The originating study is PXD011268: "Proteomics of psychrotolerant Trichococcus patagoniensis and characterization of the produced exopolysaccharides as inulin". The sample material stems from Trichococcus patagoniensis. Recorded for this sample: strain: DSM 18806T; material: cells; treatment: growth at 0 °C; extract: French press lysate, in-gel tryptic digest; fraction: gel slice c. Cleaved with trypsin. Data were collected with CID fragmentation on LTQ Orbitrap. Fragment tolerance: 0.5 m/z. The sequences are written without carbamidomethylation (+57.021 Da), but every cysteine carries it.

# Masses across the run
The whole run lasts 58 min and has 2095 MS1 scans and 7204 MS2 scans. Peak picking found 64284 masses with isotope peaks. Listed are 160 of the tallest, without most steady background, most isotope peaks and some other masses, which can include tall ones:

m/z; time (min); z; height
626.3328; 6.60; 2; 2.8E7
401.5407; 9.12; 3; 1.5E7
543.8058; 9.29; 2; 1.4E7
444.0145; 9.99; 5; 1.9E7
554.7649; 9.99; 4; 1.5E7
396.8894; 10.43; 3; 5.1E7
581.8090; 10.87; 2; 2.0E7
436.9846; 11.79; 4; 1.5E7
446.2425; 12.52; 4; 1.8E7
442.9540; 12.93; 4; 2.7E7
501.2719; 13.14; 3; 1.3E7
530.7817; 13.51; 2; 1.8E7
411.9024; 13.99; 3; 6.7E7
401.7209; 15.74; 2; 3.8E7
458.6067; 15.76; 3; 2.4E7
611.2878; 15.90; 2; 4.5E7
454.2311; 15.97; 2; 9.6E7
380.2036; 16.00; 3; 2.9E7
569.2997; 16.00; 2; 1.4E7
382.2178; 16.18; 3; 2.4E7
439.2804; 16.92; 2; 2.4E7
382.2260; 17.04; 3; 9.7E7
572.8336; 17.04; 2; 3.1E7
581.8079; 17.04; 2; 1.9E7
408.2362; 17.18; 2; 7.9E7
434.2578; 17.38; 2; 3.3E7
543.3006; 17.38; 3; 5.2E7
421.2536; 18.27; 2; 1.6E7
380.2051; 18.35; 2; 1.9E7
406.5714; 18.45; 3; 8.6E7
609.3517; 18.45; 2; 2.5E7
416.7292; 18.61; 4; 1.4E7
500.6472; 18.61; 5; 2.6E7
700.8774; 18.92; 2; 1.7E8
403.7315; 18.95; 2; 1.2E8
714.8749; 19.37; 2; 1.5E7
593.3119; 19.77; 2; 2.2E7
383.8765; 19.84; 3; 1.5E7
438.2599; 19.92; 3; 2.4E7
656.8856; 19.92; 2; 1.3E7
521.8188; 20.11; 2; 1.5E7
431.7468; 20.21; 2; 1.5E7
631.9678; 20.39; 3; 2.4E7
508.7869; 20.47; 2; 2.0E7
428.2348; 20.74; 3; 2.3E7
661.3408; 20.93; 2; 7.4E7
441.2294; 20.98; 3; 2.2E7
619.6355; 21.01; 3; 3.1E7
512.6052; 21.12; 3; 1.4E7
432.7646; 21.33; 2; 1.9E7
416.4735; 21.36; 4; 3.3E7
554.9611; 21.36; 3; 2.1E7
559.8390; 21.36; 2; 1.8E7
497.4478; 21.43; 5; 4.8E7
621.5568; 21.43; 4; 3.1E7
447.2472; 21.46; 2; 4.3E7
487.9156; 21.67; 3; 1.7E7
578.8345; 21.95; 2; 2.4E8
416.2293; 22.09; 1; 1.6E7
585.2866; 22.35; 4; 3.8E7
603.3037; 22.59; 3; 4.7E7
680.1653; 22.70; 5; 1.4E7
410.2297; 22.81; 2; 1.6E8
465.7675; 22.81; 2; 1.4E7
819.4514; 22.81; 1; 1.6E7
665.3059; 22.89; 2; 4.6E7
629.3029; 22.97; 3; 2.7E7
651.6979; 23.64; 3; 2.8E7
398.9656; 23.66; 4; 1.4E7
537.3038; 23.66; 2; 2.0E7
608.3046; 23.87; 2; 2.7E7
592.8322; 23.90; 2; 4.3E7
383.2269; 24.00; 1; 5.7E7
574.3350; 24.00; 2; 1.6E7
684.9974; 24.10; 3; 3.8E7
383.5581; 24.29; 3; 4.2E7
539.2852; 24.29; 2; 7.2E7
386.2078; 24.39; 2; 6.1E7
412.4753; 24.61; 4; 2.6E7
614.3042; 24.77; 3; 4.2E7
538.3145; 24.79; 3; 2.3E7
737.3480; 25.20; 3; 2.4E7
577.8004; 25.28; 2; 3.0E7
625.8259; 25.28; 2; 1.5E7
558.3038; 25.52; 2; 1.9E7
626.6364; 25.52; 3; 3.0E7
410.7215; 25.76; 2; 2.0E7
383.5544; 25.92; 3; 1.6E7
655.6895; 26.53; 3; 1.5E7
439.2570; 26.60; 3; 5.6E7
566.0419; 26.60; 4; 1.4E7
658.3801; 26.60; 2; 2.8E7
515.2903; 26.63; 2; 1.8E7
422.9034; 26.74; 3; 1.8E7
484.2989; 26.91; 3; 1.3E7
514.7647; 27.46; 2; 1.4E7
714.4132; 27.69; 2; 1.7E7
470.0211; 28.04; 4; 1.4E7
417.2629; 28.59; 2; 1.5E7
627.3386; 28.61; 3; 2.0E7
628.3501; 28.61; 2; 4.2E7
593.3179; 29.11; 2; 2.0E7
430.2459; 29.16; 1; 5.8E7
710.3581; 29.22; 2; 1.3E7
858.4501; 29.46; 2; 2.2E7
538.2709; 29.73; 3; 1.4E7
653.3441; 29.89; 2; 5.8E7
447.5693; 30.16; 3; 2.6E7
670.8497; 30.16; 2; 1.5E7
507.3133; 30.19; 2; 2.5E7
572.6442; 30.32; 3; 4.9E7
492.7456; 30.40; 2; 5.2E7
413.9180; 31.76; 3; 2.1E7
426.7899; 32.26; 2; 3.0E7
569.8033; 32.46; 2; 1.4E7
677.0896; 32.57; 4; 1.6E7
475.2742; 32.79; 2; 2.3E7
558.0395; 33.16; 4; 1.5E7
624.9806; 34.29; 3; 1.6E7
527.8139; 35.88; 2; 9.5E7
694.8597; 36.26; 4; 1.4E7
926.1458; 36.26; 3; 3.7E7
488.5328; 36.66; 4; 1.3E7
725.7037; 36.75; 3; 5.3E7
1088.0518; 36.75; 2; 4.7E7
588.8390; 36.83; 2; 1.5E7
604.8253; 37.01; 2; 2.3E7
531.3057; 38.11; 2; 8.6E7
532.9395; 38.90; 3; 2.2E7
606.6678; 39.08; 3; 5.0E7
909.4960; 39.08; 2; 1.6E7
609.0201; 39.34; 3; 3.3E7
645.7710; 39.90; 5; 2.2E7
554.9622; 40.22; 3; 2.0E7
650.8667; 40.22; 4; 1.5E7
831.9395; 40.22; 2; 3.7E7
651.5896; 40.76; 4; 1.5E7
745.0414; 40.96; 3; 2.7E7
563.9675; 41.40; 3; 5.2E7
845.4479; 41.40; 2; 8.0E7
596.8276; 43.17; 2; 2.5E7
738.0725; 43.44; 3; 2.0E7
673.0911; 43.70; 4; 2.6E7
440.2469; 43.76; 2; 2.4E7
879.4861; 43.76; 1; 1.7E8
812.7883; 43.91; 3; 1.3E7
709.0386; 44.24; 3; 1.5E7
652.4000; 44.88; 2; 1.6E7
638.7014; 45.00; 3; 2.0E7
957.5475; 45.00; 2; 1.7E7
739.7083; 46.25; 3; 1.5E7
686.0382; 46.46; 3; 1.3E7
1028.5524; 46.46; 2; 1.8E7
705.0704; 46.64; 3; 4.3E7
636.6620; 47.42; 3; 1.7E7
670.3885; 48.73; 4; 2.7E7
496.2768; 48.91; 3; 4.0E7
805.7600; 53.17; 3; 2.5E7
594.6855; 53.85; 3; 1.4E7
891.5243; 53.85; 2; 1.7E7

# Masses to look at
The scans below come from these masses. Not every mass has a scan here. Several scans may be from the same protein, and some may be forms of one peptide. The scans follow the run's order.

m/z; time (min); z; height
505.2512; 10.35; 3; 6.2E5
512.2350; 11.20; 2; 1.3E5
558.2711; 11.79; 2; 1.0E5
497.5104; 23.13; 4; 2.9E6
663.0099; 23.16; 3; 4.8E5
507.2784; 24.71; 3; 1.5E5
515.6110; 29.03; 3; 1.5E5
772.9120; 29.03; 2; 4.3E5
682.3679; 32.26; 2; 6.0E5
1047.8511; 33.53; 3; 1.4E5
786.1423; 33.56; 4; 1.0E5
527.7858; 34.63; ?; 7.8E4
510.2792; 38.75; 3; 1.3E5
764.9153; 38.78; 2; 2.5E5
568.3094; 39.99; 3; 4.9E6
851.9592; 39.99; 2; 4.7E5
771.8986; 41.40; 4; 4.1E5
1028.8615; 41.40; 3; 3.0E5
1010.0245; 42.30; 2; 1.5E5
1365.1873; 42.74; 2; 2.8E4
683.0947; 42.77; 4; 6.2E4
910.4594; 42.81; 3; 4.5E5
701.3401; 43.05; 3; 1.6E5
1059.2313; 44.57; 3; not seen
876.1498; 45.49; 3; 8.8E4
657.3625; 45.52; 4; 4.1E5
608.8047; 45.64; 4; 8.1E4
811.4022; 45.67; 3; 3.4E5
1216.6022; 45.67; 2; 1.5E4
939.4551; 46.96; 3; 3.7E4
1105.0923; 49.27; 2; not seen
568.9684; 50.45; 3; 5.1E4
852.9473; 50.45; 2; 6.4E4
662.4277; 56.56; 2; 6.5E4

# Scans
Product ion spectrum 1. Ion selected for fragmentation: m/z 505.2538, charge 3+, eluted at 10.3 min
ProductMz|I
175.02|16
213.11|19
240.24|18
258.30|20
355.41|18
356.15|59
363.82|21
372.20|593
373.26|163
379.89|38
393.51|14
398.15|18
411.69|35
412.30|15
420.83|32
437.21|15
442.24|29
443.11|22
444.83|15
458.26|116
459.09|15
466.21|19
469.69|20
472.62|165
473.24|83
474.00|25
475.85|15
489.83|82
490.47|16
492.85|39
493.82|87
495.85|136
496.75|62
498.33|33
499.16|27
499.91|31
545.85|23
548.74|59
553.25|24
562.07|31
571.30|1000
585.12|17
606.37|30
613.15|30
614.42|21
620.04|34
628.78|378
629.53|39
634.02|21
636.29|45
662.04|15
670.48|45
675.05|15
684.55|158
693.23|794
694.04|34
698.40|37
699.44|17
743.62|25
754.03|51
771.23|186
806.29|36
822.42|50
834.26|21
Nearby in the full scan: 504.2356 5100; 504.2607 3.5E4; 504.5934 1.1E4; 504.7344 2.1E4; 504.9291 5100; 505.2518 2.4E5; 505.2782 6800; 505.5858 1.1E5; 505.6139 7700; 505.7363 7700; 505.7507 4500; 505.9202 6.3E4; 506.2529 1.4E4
Best match: KEDPEGDLGRQNR
ID confidence: confident, 99%
Other contenders: nothing close
Source protein: LytR family transcriptional attenuator (C8U37_102142, A0A2T5IQE7)
Ion assignments: y10²⁺ 571.30, y12²⁺ 693.23, y6²⁺ 372.20, y11²⁺ 628.78, b7 771.23, y12-H2O²⁺ 684.55, y8²⁺ 458.26, b3-NH3 356.15, b12²⁺ 670.48, y6 743.62, b2 258.30

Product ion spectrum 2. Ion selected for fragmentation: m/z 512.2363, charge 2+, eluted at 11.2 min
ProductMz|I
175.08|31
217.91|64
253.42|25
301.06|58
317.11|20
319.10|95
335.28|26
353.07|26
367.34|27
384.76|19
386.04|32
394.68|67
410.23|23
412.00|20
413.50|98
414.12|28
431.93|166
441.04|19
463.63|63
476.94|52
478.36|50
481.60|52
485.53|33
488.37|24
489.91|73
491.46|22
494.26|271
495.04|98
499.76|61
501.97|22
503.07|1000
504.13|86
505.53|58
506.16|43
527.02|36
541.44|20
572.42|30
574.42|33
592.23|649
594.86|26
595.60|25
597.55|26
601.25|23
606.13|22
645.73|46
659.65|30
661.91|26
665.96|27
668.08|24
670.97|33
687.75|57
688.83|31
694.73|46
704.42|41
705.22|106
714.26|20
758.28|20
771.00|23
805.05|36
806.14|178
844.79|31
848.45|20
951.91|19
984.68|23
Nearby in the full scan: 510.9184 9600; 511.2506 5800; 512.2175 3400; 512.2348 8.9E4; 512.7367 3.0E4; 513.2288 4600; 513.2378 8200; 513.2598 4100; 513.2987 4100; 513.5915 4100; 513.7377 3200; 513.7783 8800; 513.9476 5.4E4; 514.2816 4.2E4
Best match: CGTLPCSTK
ID confidence: confident, 99%
Other contenders: nothing close
Source protein: Cdc6-like AAA superfamily ATPase (C8U37_10230, A0A2T5IQ28)
Ion assignments: precursor-H2O²⁺ 503.07, y5 592.23, y7 806.14, b4 431.93, y6 705.22, b3 319.10, b2 217.91, b3-H2O 301.06, b4-H2O 414.12

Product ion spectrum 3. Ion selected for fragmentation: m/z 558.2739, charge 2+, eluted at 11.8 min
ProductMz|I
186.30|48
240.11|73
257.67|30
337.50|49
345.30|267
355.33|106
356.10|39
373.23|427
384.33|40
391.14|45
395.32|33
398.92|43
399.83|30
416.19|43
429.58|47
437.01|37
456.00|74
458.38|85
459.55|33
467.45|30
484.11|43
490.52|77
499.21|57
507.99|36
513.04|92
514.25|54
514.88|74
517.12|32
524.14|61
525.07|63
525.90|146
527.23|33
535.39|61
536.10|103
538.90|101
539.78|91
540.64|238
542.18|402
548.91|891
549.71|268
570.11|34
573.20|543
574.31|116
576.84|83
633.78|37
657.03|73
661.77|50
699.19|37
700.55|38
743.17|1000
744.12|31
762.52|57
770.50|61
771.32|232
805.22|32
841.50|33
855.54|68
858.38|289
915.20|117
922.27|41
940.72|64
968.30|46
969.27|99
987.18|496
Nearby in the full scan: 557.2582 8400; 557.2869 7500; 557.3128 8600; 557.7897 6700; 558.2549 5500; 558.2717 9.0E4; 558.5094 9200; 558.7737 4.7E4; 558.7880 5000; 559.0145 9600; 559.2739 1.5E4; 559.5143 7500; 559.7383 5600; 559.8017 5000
Best match: KEDPEGDLGR
ID confidence: confident, 99%
Other contenders: nothing close
Source protein: LytR family transcriptional attenuator (C8U37_102142, A0A2T5IQE7)
Ion assignments: y7 743.17, precursor-H2O²⁺ 548.91, y9 987.18, b3 373.23, y8 858.38, y3 345.30, b7 771.32, b3-H2O 355.33, y9-H2O 969.27, b2-H2O 240.11, y5-H2O 499.21, y5 517.12, y7 M+1 744.12

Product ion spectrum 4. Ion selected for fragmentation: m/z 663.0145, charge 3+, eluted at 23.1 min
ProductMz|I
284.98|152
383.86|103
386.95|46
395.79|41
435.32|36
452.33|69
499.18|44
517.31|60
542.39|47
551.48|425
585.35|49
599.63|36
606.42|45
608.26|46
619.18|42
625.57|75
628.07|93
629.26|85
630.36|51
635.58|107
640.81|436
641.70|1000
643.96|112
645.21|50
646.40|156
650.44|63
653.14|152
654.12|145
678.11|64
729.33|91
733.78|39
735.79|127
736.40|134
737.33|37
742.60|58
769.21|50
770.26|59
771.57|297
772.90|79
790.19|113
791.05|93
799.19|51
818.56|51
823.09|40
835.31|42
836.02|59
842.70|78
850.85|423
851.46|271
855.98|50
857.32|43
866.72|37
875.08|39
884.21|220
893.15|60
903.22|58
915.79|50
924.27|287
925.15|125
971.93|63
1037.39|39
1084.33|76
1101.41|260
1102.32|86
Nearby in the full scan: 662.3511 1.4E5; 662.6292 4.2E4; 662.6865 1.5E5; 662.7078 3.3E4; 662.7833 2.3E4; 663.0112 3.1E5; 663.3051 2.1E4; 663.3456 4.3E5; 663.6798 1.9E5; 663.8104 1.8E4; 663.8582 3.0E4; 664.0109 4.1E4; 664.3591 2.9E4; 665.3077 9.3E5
Best match: LGM[Oxidation]KAPQTAGIIHSDFER
ID confidence: confident, 99%
Other contenders: nothing close
Source protein: Ribosome-binding ATPase YchF (ychF, A0A2T5IIE0)
Ion assignments: y15-H2O³⁺ 551.48, y14²⁺ 771.57, y5 653.14, y13²⁺ 735.79, y6 790.19, b5 517.31

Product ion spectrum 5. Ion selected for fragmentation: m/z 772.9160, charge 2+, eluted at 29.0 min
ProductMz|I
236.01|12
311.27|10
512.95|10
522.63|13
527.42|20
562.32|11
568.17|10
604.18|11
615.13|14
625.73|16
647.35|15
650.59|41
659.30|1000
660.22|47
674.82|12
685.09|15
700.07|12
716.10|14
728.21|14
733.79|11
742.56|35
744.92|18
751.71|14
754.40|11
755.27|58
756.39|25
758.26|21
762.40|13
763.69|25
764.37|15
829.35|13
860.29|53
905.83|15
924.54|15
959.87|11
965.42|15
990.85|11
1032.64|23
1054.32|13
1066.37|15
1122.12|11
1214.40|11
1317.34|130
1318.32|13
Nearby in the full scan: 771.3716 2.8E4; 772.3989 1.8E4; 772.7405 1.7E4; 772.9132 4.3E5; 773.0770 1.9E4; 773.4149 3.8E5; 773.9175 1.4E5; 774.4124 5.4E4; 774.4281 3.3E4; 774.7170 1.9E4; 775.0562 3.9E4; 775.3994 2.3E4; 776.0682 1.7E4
Best match: NIPNM[Oxidation]VGQISSGLAK
ID confidence: confident, 99%
Other contenders: nothing close
Source protein: D-3-phosphoglycerate dehydrogenase (C8U37_105167, A0A2T5IN82)
Ion assignments: y13²⁺ 659.30, y13 1317.34, y9 860.29, precursor-H2O²⁺ 763.69, y13 M+1 1318.32

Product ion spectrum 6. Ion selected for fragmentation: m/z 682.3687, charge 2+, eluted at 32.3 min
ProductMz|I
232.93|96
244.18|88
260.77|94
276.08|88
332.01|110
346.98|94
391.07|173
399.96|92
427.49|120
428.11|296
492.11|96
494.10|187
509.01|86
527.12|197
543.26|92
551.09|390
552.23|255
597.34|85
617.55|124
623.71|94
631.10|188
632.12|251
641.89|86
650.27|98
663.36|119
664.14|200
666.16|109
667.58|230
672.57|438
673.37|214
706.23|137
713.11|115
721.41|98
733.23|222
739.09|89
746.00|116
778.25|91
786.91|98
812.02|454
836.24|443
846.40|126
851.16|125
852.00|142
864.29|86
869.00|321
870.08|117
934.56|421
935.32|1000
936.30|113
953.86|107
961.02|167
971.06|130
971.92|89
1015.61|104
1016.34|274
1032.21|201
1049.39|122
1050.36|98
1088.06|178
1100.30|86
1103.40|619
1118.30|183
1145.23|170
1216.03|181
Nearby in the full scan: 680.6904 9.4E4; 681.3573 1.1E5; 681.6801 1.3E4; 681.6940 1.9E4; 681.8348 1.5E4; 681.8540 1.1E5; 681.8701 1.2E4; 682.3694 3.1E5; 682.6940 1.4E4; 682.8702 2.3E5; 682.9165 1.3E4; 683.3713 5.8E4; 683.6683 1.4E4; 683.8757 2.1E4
Best match: FIAADLDQTITR
ID confidence: confident, 99%
Other contenders: nothing close
Source protein: GTP cyclohydrolase 1 type 2 homolog (C8U37_10794, A0A2T5ILM7)
Ion assignments: y10 1103.40, y6 733.23, y9 1032.21, b6 631.10, y7 846.40, b3 332.01, a2 232.93, y2 276.08

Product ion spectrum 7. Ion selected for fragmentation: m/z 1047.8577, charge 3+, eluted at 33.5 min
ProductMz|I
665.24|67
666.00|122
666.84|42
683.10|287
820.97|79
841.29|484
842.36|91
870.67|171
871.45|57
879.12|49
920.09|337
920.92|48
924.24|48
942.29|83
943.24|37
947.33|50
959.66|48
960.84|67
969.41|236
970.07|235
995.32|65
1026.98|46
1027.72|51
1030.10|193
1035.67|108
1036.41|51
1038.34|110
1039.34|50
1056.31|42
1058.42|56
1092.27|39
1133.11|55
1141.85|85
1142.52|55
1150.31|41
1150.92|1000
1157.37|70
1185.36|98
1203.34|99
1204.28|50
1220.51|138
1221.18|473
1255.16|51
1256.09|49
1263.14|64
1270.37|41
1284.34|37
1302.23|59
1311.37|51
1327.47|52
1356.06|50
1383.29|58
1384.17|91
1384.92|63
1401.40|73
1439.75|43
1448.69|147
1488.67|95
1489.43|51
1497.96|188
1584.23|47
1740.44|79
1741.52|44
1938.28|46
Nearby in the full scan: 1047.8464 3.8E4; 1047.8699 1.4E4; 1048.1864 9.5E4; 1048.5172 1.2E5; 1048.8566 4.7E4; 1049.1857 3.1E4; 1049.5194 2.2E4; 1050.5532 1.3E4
Best match: AGAGVNNVPVEECSEAGVVVFNTPGANANAVK
ID confidence: probable, 90%
Other contenders: nothing close
Source protein: D-3-phosphoglycerate dehydrogenase (C8U37_105167, A0A2T5IN82)
Ion assignments: b23²⁺ 1150.92, y9 841.29, b19²⁺ 920.09, b8 683.10, b20²⁺ 970.07, b31²⁺ or y30-H2O²⁺ 1497.96, b30²⁺ 1448.69, b8-NH3 666.00, y11-H2O 1038.34, y12 1203.34, y12-H2O 1185.36, y9 M+1 842.36, b23-H2O²⁺ 1141.85, y10 942.29, b18 1740.44, y14 1401.40, b20-H2O²⁺ 960.84, b8-H2O 665.24, b27-H2O²⁺ 1311.37, y12 M+1 1204.28, b28²⁺ 1356.06, y10-H2O 924.24, b18 M+1 1741.52, y11 1056.31, b8-NH3 M+1 666.84, y13-H2O 1284.34, y10 M+1 943.24

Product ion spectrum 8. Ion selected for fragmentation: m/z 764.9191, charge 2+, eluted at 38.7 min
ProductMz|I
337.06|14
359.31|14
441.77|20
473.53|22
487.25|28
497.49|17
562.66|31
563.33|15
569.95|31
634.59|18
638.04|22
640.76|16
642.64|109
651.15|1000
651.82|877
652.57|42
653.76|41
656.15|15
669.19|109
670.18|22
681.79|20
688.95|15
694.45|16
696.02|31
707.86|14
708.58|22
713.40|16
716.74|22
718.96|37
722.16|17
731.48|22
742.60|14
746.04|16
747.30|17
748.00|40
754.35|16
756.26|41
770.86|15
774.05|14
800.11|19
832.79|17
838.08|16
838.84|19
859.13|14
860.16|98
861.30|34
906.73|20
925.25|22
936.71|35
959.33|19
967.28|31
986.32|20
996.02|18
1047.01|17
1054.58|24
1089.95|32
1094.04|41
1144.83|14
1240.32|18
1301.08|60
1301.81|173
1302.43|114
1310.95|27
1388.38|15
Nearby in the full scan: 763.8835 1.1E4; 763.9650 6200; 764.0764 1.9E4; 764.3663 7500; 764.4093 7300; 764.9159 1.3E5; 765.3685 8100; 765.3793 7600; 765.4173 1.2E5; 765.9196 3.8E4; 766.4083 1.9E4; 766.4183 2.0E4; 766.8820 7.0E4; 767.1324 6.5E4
Best match: NIPNMVGQISSGLAK
ID confidence: probable, 90%
Other contenders: nothing close
Source protein: D-3-phosphoglycerate dehydrogenase (C8U37_105167, A0A2T5IN82)
Ion assignments: y13²⁺ 651.82, y13 1301.81, y13-H2O²⁺ or y13-NH3²⁺ 642.64, b6 669.19, y9 860.16, y9 M+1 861.30, b5 569.95, b9 967.28, b10 1054.58, b6 M+1 670.18

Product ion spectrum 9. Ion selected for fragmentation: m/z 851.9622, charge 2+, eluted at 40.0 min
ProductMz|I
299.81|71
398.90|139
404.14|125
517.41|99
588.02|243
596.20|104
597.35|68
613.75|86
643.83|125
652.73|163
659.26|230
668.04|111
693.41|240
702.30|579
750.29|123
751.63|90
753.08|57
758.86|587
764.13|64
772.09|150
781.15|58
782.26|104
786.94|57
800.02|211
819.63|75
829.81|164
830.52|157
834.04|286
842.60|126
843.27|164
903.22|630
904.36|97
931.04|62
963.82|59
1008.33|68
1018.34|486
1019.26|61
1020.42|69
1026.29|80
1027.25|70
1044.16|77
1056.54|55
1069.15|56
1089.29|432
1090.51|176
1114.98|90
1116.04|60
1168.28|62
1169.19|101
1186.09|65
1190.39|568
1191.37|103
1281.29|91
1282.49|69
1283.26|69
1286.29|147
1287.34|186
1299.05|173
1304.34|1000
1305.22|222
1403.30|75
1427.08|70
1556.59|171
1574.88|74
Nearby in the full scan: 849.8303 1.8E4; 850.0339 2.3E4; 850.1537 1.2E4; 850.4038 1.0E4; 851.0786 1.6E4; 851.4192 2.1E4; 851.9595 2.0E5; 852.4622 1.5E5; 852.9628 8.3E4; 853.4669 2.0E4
Best match: GELVNTADMLAALKEK
ID confidence: confident, 99%
Other contenders: nothing close
Source protein: D-3-phosphoglycerate dehydrogenase (C8U37_105167, A0A2T5IN82)
Ion assignments: y12 1304.34, y8 903.22, y14²⁺ 758.86, y13²⁺ 702.30, y11 1190.39, y9 1018.34, y10 1089.29, y5 588.02, y6 659.26, y12 M+1 1305.22, b8 800.02, y12-NH3 1287.34, b15 1556.59, y12²⁺ 652.73, y7 772.09, b4 398.90, precursor-H2O²⁺ 842.60, y3 404.14, b7-NH3 668.04, b8-H2O 782.26, b6-H2O or y11²⁺ 596.20, y11 M+1 1191.37, b12-NH3 1169.19, y8 M+1 904.36, b13-H2O 1281.29, b10-H2O 1026.29, b10 1044.16, y13 1403.30, b3 299.81, b12 1186.09, b12-H2O 1168.28, b9 931.04, y9 M+1 1019.26

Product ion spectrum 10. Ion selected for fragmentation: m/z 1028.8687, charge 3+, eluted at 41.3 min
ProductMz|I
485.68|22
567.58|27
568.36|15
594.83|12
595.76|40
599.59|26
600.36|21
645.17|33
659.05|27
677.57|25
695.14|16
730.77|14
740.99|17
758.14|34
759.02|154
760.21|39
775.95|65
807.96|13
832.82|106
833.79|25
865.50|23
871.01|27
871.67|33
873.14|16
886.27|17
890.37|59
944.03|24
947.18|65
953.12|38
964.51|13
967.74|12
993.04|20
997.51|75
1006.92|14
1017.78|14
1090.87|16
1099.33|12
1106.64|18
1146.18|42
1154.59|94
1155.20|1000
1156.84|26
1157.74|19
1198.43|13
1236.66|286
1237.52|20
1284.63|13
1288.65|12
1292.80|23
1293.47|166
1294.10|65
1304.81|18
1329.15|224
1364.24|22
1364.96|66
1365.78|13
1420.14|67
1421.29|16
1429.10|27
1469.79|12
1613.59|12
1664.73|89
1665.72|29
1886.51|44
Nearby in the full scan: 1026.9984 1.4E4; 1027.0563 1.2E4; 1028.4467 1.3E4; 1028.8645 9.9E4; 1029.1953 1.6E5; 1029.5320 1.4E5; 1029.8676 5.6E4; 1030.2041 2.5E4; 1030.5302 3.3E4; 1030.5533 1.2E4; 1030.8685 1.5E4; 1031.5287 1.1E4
Best match: AGVEAANYPFATIDPNVGVVEVPDERLNK
ID confidence: confident, 99%
Other contenders: nothing close
Source protein: Ribosome-binding ATPase YchF (ychF, A0A2T5IIE0)
Ion assignments: y21²⁺ 1155.20, y22²⁺ 1236.66, y24²⁺ 1329.15, y23²⁺ 1293.47, b15²⁺ or b8-NH3 759.02, y15²⁺ 832.82, y15 1664.73, y18²⁺ 997.51, b8 775.95, y16²⁺ 890.37, b19 1886.51, b8-H2O 758.14, y15 M+1 1665.72, y5 659.05, y26²⁺ 1429.10, y7 871.01, y10²⁺ 599.59, y12²⁺ 677.57, b19²⁺ 944.03, b17²⁺ 865.50, y8²⁺ 485.68

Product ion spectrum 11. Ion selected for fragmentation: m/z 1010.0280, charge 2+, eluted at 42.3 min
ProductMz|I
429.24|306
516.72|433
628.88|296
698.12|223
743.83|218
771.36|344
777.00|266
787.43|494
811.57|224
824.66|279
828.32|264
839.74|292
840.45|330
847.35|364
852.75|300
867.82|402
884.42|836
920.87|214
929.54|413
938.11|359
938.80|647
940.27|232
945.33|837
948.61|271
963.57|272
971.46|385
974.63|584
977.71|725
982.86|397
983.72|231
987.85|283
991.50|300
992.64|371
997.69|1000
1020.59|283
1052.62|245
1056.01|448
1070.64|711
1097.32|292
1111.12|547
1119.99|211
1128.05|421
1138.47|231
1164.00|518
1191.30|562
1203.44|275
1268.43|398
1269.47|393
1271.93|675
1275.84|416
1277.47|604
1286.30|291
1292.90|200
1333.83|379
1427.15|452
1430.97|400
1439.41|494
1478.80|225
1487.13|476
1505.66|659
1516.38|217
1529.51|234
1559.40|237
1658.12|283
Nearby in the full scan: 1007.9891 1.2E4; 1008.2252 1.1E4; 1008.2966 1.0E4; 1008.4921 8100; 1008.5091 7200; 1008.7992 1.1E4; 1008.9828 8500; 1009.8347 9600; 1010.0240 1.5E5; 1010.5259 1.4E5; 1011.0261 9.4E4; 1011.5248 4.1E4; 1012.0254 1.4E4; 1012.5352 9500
Best match: not identified

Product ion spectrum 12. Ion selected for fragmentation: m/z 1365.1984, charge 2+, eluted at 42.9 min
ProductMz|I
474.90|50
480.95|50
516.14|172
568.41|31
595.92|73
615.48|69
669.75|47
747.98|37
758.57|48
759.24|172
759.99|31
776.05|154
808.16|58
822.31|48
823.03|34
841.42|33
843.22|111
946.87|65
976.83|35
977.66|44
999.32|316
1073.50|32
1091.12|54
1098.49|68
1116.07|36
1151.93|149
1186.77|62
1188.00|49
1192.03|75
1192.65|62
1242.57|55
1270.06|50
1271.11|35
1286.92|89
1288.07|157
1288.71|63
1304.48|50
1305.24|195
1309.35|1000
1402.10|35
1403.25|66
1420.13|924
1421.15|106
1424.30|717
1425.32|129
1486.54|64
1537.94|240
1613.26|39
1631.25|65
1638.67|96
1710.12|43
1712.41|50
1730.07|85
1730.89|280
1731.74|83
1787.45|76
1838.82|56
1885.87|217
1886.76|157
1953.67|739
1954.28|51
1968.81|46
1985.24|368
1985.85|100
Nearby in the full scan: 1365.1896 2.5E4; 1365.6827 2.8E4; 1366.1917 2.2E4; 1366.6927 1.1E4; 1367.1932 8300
Relative to scan 10, this peptide measures about 355.20 Da lighter. Recurring here: that scan's b8. Shifted by that mass, divided by the ion's charge: scan 10's y7 to 516.14 (y4 here), y15 to 1309.35 (y12 here), y23²⁺ to 1116.07 (y20²⁺ here), y24²⁺ to 1151.93 (y21²⁺ here).
Best match: AGVEAANYPFATIDPNVGVVEVPDER
ID confidence: probable, 90%
Other contenders: nothing close
Source protein: Ribosome-binding ATPase YchF (ychF, A0A2T5IIE0)
Ion assignments: y12 1309.35, y18 1953.67, y13 1424.30, y9 999.32, b17 1730.89, b13 1305.24, y4 516.14, b8-NH3 759.24, b8 776.05, y21²⁺ 1151.93, y13 M+1 1425.32, y7 843.22, b20 1985.85, y15 1638.67, b17 M+1 1731.74, b7-NH3 595.92, y10 1098.49, y17-H2O 1838.82, b6-H2O 480.95, b20-NH3 1968.81, y20²⁺ 1116.07, b11-H2O 1073.50

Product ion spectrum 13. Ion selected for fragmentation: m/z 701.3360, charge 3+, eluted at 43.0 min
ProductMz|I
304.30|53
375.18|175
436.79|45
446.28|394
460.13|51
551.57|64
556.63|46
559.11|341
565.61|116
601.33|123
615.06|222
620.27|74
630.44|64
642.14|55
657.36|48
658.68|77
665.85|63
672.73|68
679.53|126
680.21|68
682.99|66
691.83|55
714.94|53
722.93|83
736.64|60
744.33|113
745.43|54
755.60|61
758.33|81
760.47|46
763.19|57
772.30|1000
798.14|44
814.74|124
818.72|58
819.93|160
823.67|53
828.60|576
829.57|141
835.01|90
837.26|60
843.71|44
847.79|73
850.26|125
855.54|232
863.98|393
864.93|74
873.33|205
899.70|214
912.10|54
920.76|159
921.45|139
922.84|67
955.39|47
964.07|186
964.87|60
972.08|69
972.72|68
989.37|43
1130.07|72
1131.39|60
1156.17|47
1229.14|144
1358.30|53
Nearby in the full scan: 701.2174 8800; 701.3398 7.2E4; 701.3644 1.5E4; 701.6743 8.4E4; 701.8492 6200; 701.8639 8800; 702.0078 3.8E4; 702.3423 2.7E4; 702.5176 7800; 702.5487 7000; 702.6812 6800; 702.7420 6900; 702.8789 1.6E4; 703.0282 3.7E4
Best match: TGWDSDHLFAVENALAAER
ID confidence: confident, 99%
Other contenders: nothing close
Source protein: tRNA-dihydrouridine synthase (C8U37_10335, A0A2T5IPA2)
Ion assignments: b14²⁺ 772.30, b15²⁺ 828.60, y4 446.28, b16²⁺ 863.98, y5 559.11, b16-H2O²⁺ or y8-H2O 855.54, b11²⁺ 615.06, b17²⁺ 899.70, y8 873.33, y3 375.18, b15-H2O²⁺ 819.93, b12²⁺ 679.53, b10²⁺ 565.61, y7 744.33, y6 630.44, y7 M+1 745.43, b4 460.13

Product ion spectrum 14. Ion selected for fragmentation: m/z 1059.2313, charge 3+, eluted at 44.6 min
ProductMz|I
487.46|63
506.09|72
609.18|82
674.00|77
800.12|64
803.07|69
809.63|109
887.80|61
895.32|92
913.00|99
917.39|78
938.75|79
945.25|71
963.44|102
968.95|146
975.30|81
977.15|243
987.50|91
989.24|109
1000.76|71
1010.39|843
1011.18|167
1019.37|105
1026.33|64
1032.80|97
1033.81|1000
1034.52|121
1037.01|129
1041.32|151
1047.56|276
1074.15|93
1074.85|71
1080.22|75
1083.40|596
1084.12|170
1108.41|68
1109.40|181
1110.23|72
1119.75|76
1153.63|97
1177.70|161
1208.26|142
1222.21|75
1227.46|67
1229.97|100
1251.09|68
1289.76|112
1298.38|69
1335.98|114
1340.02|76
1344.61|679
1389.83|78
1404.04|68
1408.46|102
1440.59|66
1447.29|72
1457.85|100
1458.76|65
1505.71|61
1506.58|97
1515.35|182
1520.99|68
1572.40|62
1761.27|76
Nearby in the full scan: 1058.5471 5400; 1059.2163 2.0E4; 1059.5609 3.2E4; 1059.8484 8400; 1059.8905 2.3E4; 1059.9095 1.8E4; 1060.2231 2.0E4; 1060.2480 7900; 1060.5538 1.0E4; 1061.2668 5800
Best match: VSALLDKEEIEYDIYDGIVPNPTIQNVK
ID confidence: probable, 90%
Other contenders: nothing close
Source protein: Lactaldehyde reductase (C8U37_110110, A0A2T5IK45)
Ion assignments: b18²⁺ 1033.81, y9 1010.39, b24²⁺ 1344.61, b19²⁺ 1083.40, b27²⁺ 1515.35, y10 1109.40, b17-NH3²⁺ or b17-H2O²⁺ 968.95, b24-H2O²⁺ 1335.98, y17²⁺ 975.30, y10 M+1 1110.23, b11 1227.46, y27³⁺ 1026.33, b13 1505.71

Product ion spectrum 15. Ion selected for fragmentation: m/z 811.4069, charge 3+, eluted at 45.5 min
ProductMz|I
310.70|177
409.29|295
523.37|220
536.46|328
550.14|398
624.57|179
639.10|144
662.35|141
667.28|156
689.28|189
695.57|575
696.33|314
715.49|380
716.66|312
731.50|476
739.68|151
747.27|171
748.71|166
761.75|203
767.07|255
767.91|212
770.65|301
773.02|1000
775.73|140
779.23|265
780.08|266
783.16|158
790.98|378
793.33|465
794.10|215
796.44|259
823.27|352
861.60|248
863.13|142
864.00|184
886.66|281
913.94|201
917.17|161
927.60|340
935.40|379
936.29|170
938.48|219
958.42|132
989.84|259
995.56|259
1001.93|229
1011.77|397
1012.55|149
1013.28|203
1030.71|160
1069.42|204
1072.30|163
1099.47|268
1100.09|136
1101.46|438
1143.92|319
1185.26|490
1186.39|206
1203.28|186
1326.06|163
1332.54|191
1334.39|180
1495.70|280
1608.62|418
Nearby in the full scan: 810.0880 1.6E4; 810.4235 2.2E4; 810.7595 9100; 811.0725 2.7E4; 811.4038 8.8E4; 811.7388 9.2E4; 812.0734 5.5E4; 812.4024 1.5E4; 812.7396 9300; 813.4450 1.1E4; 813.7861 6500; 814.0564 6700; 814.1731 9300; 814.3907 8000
Best match: DATIREAEDALFYIKNGDFSR isolated at M+1
ID confidence: probable, 90%
Other contenders: nothing close
Source protein: Cdc6-like AAA superfamily ATPase (C8U37_10230, A0A2T5IQ28)
Ion assignments: y20³⁺ or y13²⁺ 773.02, y6 695.57, b14 1608.62, b18²⁺ 1011.77, y18³⁺ or y12²⁺ 715.49, y7 823.27, b10²⁺ 536.46, y3 409.29, b13 1495.70, y9 1099.47, b12 1332.54, b13²⁺ 748.71, b10 or y18²⁺ 1072.30, b16-H2O²⁺ 917.17, b12²⁺ 667.28

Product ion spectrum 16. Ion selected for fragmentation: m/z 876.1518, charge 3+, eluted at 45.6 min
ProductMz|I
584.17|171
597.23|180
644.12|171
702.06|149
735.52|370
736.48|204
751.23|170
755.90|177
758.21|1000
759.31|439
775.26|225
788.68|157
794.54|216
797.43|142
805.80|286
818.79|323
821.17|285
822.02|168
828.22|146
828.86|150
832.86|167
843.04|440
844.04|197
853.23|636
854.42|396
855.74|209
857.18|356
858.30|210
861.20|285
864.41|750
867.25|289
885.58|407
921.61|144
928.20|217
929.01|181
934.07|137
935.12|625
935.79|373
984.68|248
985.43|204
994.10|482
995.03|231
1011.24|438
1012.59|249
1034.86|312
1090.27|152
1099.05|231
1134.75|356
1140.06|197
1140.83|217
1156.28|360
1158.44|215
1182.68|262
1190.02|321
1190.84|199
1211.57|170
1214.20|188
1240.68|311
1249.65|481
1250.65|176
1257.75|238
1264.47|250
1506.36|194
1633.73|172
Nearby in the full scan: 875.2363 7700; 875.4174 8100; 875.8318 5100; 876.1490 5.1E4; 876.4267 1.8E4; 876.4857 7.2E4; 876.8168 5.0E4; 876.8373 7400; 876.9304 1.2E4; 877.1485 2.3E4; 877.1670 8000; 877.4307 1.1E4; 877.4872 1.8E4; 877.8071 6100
Best match: ASSIAEVLAKADYISIHVPVNAETK
ID confidence: confident, 99%
Other contenders: nothing close
Source protein: D-3-phosphoglycerate dehydrogenase (C8U37_105167, A0A2T5IN82)
Ion assignments: y7 758.21, b18²⁺ 935.12, y9 994.10, y7 M+1 759.31, b17²⁺ 885.58, y13²⁺ 735.52, b12 1156.28, y8 857.18, y21²⁺ 1134.75, b23²⁺ 1190.02, y19²⁺ 1034.86, b24²⁺ 1240.68, y18²⁺ 984.68, y9 M+1 995.03, y20²⁺ 1099.05, y17²⁺ 928.20, y22³⁺ 794.54, y8 M+1 858.30, y6-NH3 644.12, y15²⁺ 828.86

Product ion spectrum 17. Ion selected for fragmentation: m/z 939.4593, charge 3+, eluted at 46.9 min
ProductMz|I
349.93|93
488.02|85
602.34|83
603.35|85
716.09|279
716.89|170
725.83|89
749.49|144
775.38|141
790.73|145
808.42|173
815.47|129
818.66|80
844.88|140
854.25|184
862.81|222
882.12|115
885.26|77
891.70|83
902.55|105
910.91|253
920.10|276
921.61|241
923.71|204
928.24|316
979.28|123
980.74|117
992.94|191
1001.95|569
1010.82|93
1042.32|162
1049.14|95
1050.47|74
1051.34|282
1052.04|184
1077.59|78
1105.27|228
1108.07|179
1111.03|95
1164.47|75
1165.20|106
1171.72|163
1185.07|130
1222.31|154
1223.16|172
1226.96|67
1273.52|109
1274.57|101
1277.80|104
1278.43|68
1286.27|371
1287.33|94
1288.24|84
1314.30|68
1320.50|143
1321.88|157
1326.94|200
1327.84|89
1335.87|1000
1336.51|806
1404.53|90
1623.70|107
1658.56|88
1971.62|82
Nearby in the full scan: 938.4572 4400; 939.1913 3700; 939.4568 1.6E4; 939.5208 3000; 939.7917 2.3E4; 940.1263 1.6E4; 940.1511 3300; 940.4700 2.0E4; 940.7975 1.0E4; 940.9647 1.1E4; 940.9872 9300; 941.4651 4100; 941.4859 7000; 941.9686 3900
Best match: EFAETNNLKTLEDFADYVNNGGQVK
ID confidence: probable, 90%
Other contenders: nothing close
Source protein: Osmoprotectant transport system substrate-binding protein (C8U37_1358, A0A2T5I7J4)
Ion assignments: b24²⁺ 1335.87, b17²⁺ 1001.95, b23²⁺ 1286.27, b18²⁺ 1051.34, b16²⁺ 920.10, b16-H2O²⁺ 910.91, b15²⁺ 862.81, b19²⁺ 1108.07, b22²⁺ 1222.31, y8 815.47, b20²⁺ 1165.20, y20-H2O²⁺ 1111.03, y6 602.34, y16²⁺ 885.26, y11 1164.47, y22-NH3²⁺ 1226.96

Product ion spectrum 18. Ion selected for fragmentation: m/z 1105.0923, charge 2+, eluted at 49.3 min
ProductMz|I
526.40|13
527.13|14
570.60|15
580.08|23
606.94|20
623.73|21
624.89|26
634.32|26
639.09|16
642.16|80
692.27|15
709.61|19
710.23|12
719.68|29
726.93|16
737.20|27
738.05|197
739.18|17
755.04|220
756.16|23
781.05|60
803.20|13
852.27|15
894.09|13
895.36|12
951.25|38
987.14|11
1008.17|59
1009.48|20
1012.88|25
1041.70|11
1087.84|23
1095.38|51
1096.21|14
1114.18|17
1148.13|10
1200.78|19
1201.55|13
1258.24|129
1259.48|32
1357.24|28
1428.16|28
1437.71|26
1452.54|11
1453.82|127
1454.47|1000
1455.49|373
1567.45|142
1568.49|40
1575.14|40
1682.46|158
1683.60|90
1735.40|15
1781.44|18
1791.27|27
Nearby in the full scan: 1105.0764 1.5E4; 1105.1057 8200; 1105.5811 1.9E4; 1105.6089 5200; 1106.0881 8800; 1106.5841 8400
Best match: LANEVDLPVYSNLFTDSIAK
ID confidence: probable, 90%
Other contenders: nothing close
Source protein: Iron/zinc/copper transport system substrate-binding protein (C8U37_10532, A0A2T5IMT8)
Ion assignments: y13 1454.47, y13 M+1 1455.49, b7 755.04, b7-NH3 738.05, y15 1682.46, y14 1567.45, y11 1258.24, y15 M+1 1683.60, b6 642.16, y7 781.05, y9 1008.17, y10 1095.38, y14 M+1 1568.49, b9 951.25, y12 1357.24, b7-H2O 737.20, b6-NH3 624.89, y18²⁺ 1012.88, b7 M+1 756.16, b7-NH3 M+1 739.18

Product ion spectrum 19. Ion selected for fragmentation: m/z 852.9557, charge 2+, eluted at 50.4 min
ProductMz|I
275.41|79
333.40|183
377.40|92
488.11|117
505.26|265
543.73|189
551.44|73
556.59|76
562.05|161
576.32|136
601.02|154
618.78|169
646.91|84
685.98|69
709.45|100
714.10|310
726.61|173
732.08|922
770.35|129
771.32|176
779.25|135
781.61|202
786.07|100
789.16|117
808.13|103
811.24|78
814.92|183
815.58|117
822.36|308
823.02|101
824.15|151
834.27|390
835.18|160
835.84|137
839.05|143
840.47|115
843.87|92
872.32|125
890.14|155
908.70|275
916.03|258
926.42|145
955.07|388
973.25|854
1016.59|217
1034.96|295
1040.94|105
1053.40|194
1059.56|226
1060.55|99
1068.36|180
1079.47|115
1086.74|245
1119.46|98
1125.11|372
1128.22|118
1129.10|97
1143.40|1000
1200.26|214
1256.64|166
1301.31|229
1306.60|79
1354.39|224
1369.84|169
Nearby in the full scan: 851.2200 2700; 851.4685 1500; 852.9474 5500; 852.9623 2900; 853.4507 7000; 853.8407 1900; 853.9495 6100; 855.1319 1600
Best match: AYTLLGLGTYFTAGEK
ID confidence: confident, 99%
Other contenders: nothing close
Source protein: Ribosome-binding ATPase YchF (ychF, A0A2T5IIE0)
Ion assignments: y11 1143.40, b7 732.08, y9 973.25, b7-H2O 714.10, y5 505.26, y8 916.03, b12 1301.31, b13-H2O 1354.39, b11 1200.26, b10 1053.40, y10²⁺ 543.73, y10-H2O 1068.36, b8-H2O 771.32, y12 1256.64, b5 562.05, b9 890.14, b6-H2O 601.02, b9-H2O 872.32, b8 789.16, y5-NH3 488.11, precursor-H2O²⁺ 843.87

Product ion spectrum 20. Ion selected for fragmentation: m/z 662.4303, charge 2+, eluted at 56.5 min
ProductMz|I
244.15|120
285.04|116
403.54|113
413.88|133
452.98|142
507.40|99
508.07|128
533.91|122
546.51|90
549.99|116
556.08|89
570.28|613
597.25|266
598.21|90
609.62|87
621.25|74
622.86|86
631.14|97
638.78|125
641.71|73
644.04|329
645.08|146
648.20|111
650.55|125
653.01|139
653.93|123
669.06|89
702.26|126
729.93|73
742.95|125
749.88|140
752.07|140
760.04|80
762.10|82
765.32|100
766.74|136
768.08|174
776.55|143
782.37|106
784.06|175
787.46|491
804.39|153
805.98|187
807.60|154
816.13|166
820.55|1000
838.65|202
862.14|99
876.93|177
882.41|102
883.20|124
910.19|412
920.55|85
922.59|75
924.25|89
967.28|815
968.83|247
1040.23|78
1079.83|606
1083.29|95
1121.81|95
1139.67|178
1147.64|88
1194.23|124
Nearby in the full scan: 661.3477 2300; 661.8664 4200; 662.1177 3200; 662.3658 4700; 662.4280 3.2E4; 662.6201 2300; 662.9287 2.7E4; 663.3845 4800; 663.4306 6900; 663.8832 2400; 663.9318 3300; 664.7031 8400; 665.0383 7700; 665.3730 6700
Best match: ALPLIIFAAGLPK
ID confidence: probable, 95%
Other contenders: nothing close
Source protein: Cdc6-like AAA superfamily ATPase (C8U37_10230, A0A2T5IQ28)
Ion assignments: b10 967.28, y11²⁺ 570.28, b9 910.19, b7 768.08, y8 816.13, precursor-H2O²⁺ 653.01, y4 413.88, b5 508.07, y6 556.08, b6 621.25

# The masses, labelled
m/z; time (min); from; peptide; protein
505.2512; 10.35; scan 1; KEDPEGDLGRQNR; LytR family transcriptional attenuator (A0A2T5IQE7)
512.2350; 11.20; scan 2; CGTLPCSTK; Cdc6-like AAA superfamily ATPase (A0A2T5IQ28)
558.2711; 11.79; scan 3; KEDPEGDLGR; LytR family transcriptional attenuator (A0A2T5IQE7)
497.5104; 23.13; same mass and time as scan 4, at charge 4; LGM[Oxidation]KAPQTAGIIHSDFER; ychF
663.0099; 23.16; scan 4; LGM[Oxidation]KAPQTAGIIHSDFER; ychF
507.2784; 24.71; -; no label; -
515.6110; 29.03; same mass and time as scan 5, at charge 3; NIPNM[Oxidation]VGQISSGLAK; D-3-phosphoglycerate dehydrogenase (A0A2T5IN82)
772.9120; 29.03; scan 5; NIPNM[Oxidation]VGQISSGLAK; D-3-phosphoglycerate dehydrogenase (A0A2T5IN82)
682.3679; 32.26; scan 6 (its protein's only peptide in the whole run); FIAADLDQTITR; GTP cyclohydrolase 1 type 2 homolog (A0A2T5ILM7) (rests on one peptide)
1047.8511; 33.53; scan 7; AGAGVNNVPVEECSEAGVVVFNTPGANANAVK; D-3-phosphoglycerate dehydrogenase (A0A2T5IN82)
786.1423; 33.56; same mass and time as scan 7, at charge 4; AGAGVNNVPVEECSEAGVVVFNTPGANANAVK; D-3-phosphoglycerate dehydrogenase (A0A2T5IN82)
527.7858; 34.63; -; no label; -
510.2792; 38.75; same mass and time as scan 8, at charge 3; NIPNMVGQISSGLAK; D-3-phosphoglycerate dehydrogenase (A0A2T5IN82)
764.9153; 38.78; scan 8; NIPNMVGQISSGLAK; D-3-phosphoglycerate dehydrogenase (A0A2T5IN82)
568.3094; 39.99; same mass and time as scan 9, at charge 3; GELVNTADMLAALKEK; D-3-phosphoglycerate dehydrogenase (A0A2T5IN82)
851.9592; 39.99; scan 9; GELVNTADMLAALKEK; D-3-phosphoglycerate dehydrogenase (A0A2T5IN82)
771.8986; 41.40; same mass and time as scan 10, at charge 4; AGVEAANYPFATIDPNVGVVEVPDERLNK; ychF
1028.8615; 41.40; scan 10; AGVEAANYPFATIDPNVGVVEVPDERLNK; ychF
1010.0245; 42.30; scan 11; no label; -
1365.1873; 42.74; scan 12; AGVEAANYPFATIDPNVGVVEVPDER; ychF
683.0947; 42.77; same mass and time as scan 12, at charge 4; AGVEAANYPFATIDPNVGVVEVPDER; ychF
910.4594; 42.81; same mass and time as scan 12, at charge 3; AGVEAANYPFATIDPNVGVVEVPDER; ychF
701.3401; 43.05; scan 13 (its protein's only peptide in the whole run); TGWDSDHLFAVENALAAER; tRNA-dihydrouridine synthase (A0A2T5IPA2) (rests on one peptide)
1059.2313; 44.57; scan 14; VSALLDKEEIEYDIYDGIVPNPTIQNVK; Lactaldehyde reductase (A0A2T5IK45)
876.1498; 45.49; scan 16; ASSIAEVLAKADYISIHVPVNAETK; D-3-phosphoglycerate dehydrogenase (A0A2T5IN82)
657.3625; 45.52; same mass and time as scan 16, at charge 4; ASSIAEVLAKADYISIHVPVNAETK; D-3-phosphoglycerate dehydrogenase (A0A2T5IN82)
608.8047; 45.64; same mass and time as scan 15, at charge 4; DATIREAEDALFYIKNGDFSR isolated at M+1; Cdc6-like AAA superfamily ATPase (A0A2T5IQ28)
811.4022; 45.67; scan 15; DATIREAEDALFYIKNGDFSR isolated at M+1; Cdc6-like AAA superfamily ATPase (A0A2T5IQ28)
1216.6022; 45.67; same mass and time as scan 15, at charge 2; DATIREAEDALFYIKNGDFSR isolated at M+1; Cdc6-like AAA superfamily ATPase (A0A2T5IQ28)
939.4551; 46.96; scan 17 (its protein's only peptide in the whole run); EFAETNNLKTLEDFADYVNNGGQVK; Osmoprotectant transport system substrate-binding protein (A0A2T5I7J4) (rests on one peptide)
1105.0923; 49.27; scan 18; LANEVDLPVYSNLFTDSIAK; Iron/zinc/copper transport system substrate-binding protein (A0A2T5IMT8)
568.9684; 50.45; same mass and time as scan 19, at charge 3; AYTLLGLGTYFTAGEK; ychF
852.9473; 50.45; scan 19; AYTLLGLGTYFTAGEK; ychF
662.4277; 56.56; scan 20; ALPLIIFAAGLPK; Cdc6-like AAA superfamily ATPase (A0A2T5IQ28)

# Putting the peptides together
- Scans 1 and 3: 2 peptides of LytR family transcriptional attenuator (C8U37_102142, A0A2T5IQE7). These scans cover residues 214-226 of its 361 residues.
- Scans 2, 15 and 20: 3 peptides of Cdc6-like AAA superfamily ATPase (C8U37_10230, A0A2T5IQ28). These scans cover residues 23-43, 200-212 and 335-343 of its 394 residues.
- Scans 4, 10, 12 and 19: 4 peptides of Ribosome-binding ATPase YchF (ychF, A0A2T5IIE0). These scans cover residues 25-53, 276-291 and 300-317 of its 366 residues.
- Scans 5, 7, 8, 9 and 16: 4 peptides of D-3-phosphoglycerate dehydrogenase (C8U37_105167, A0A2T5IN82). These scans cover residues 56-87, 182-206, 229-244 and 323-337 of its 389 residues.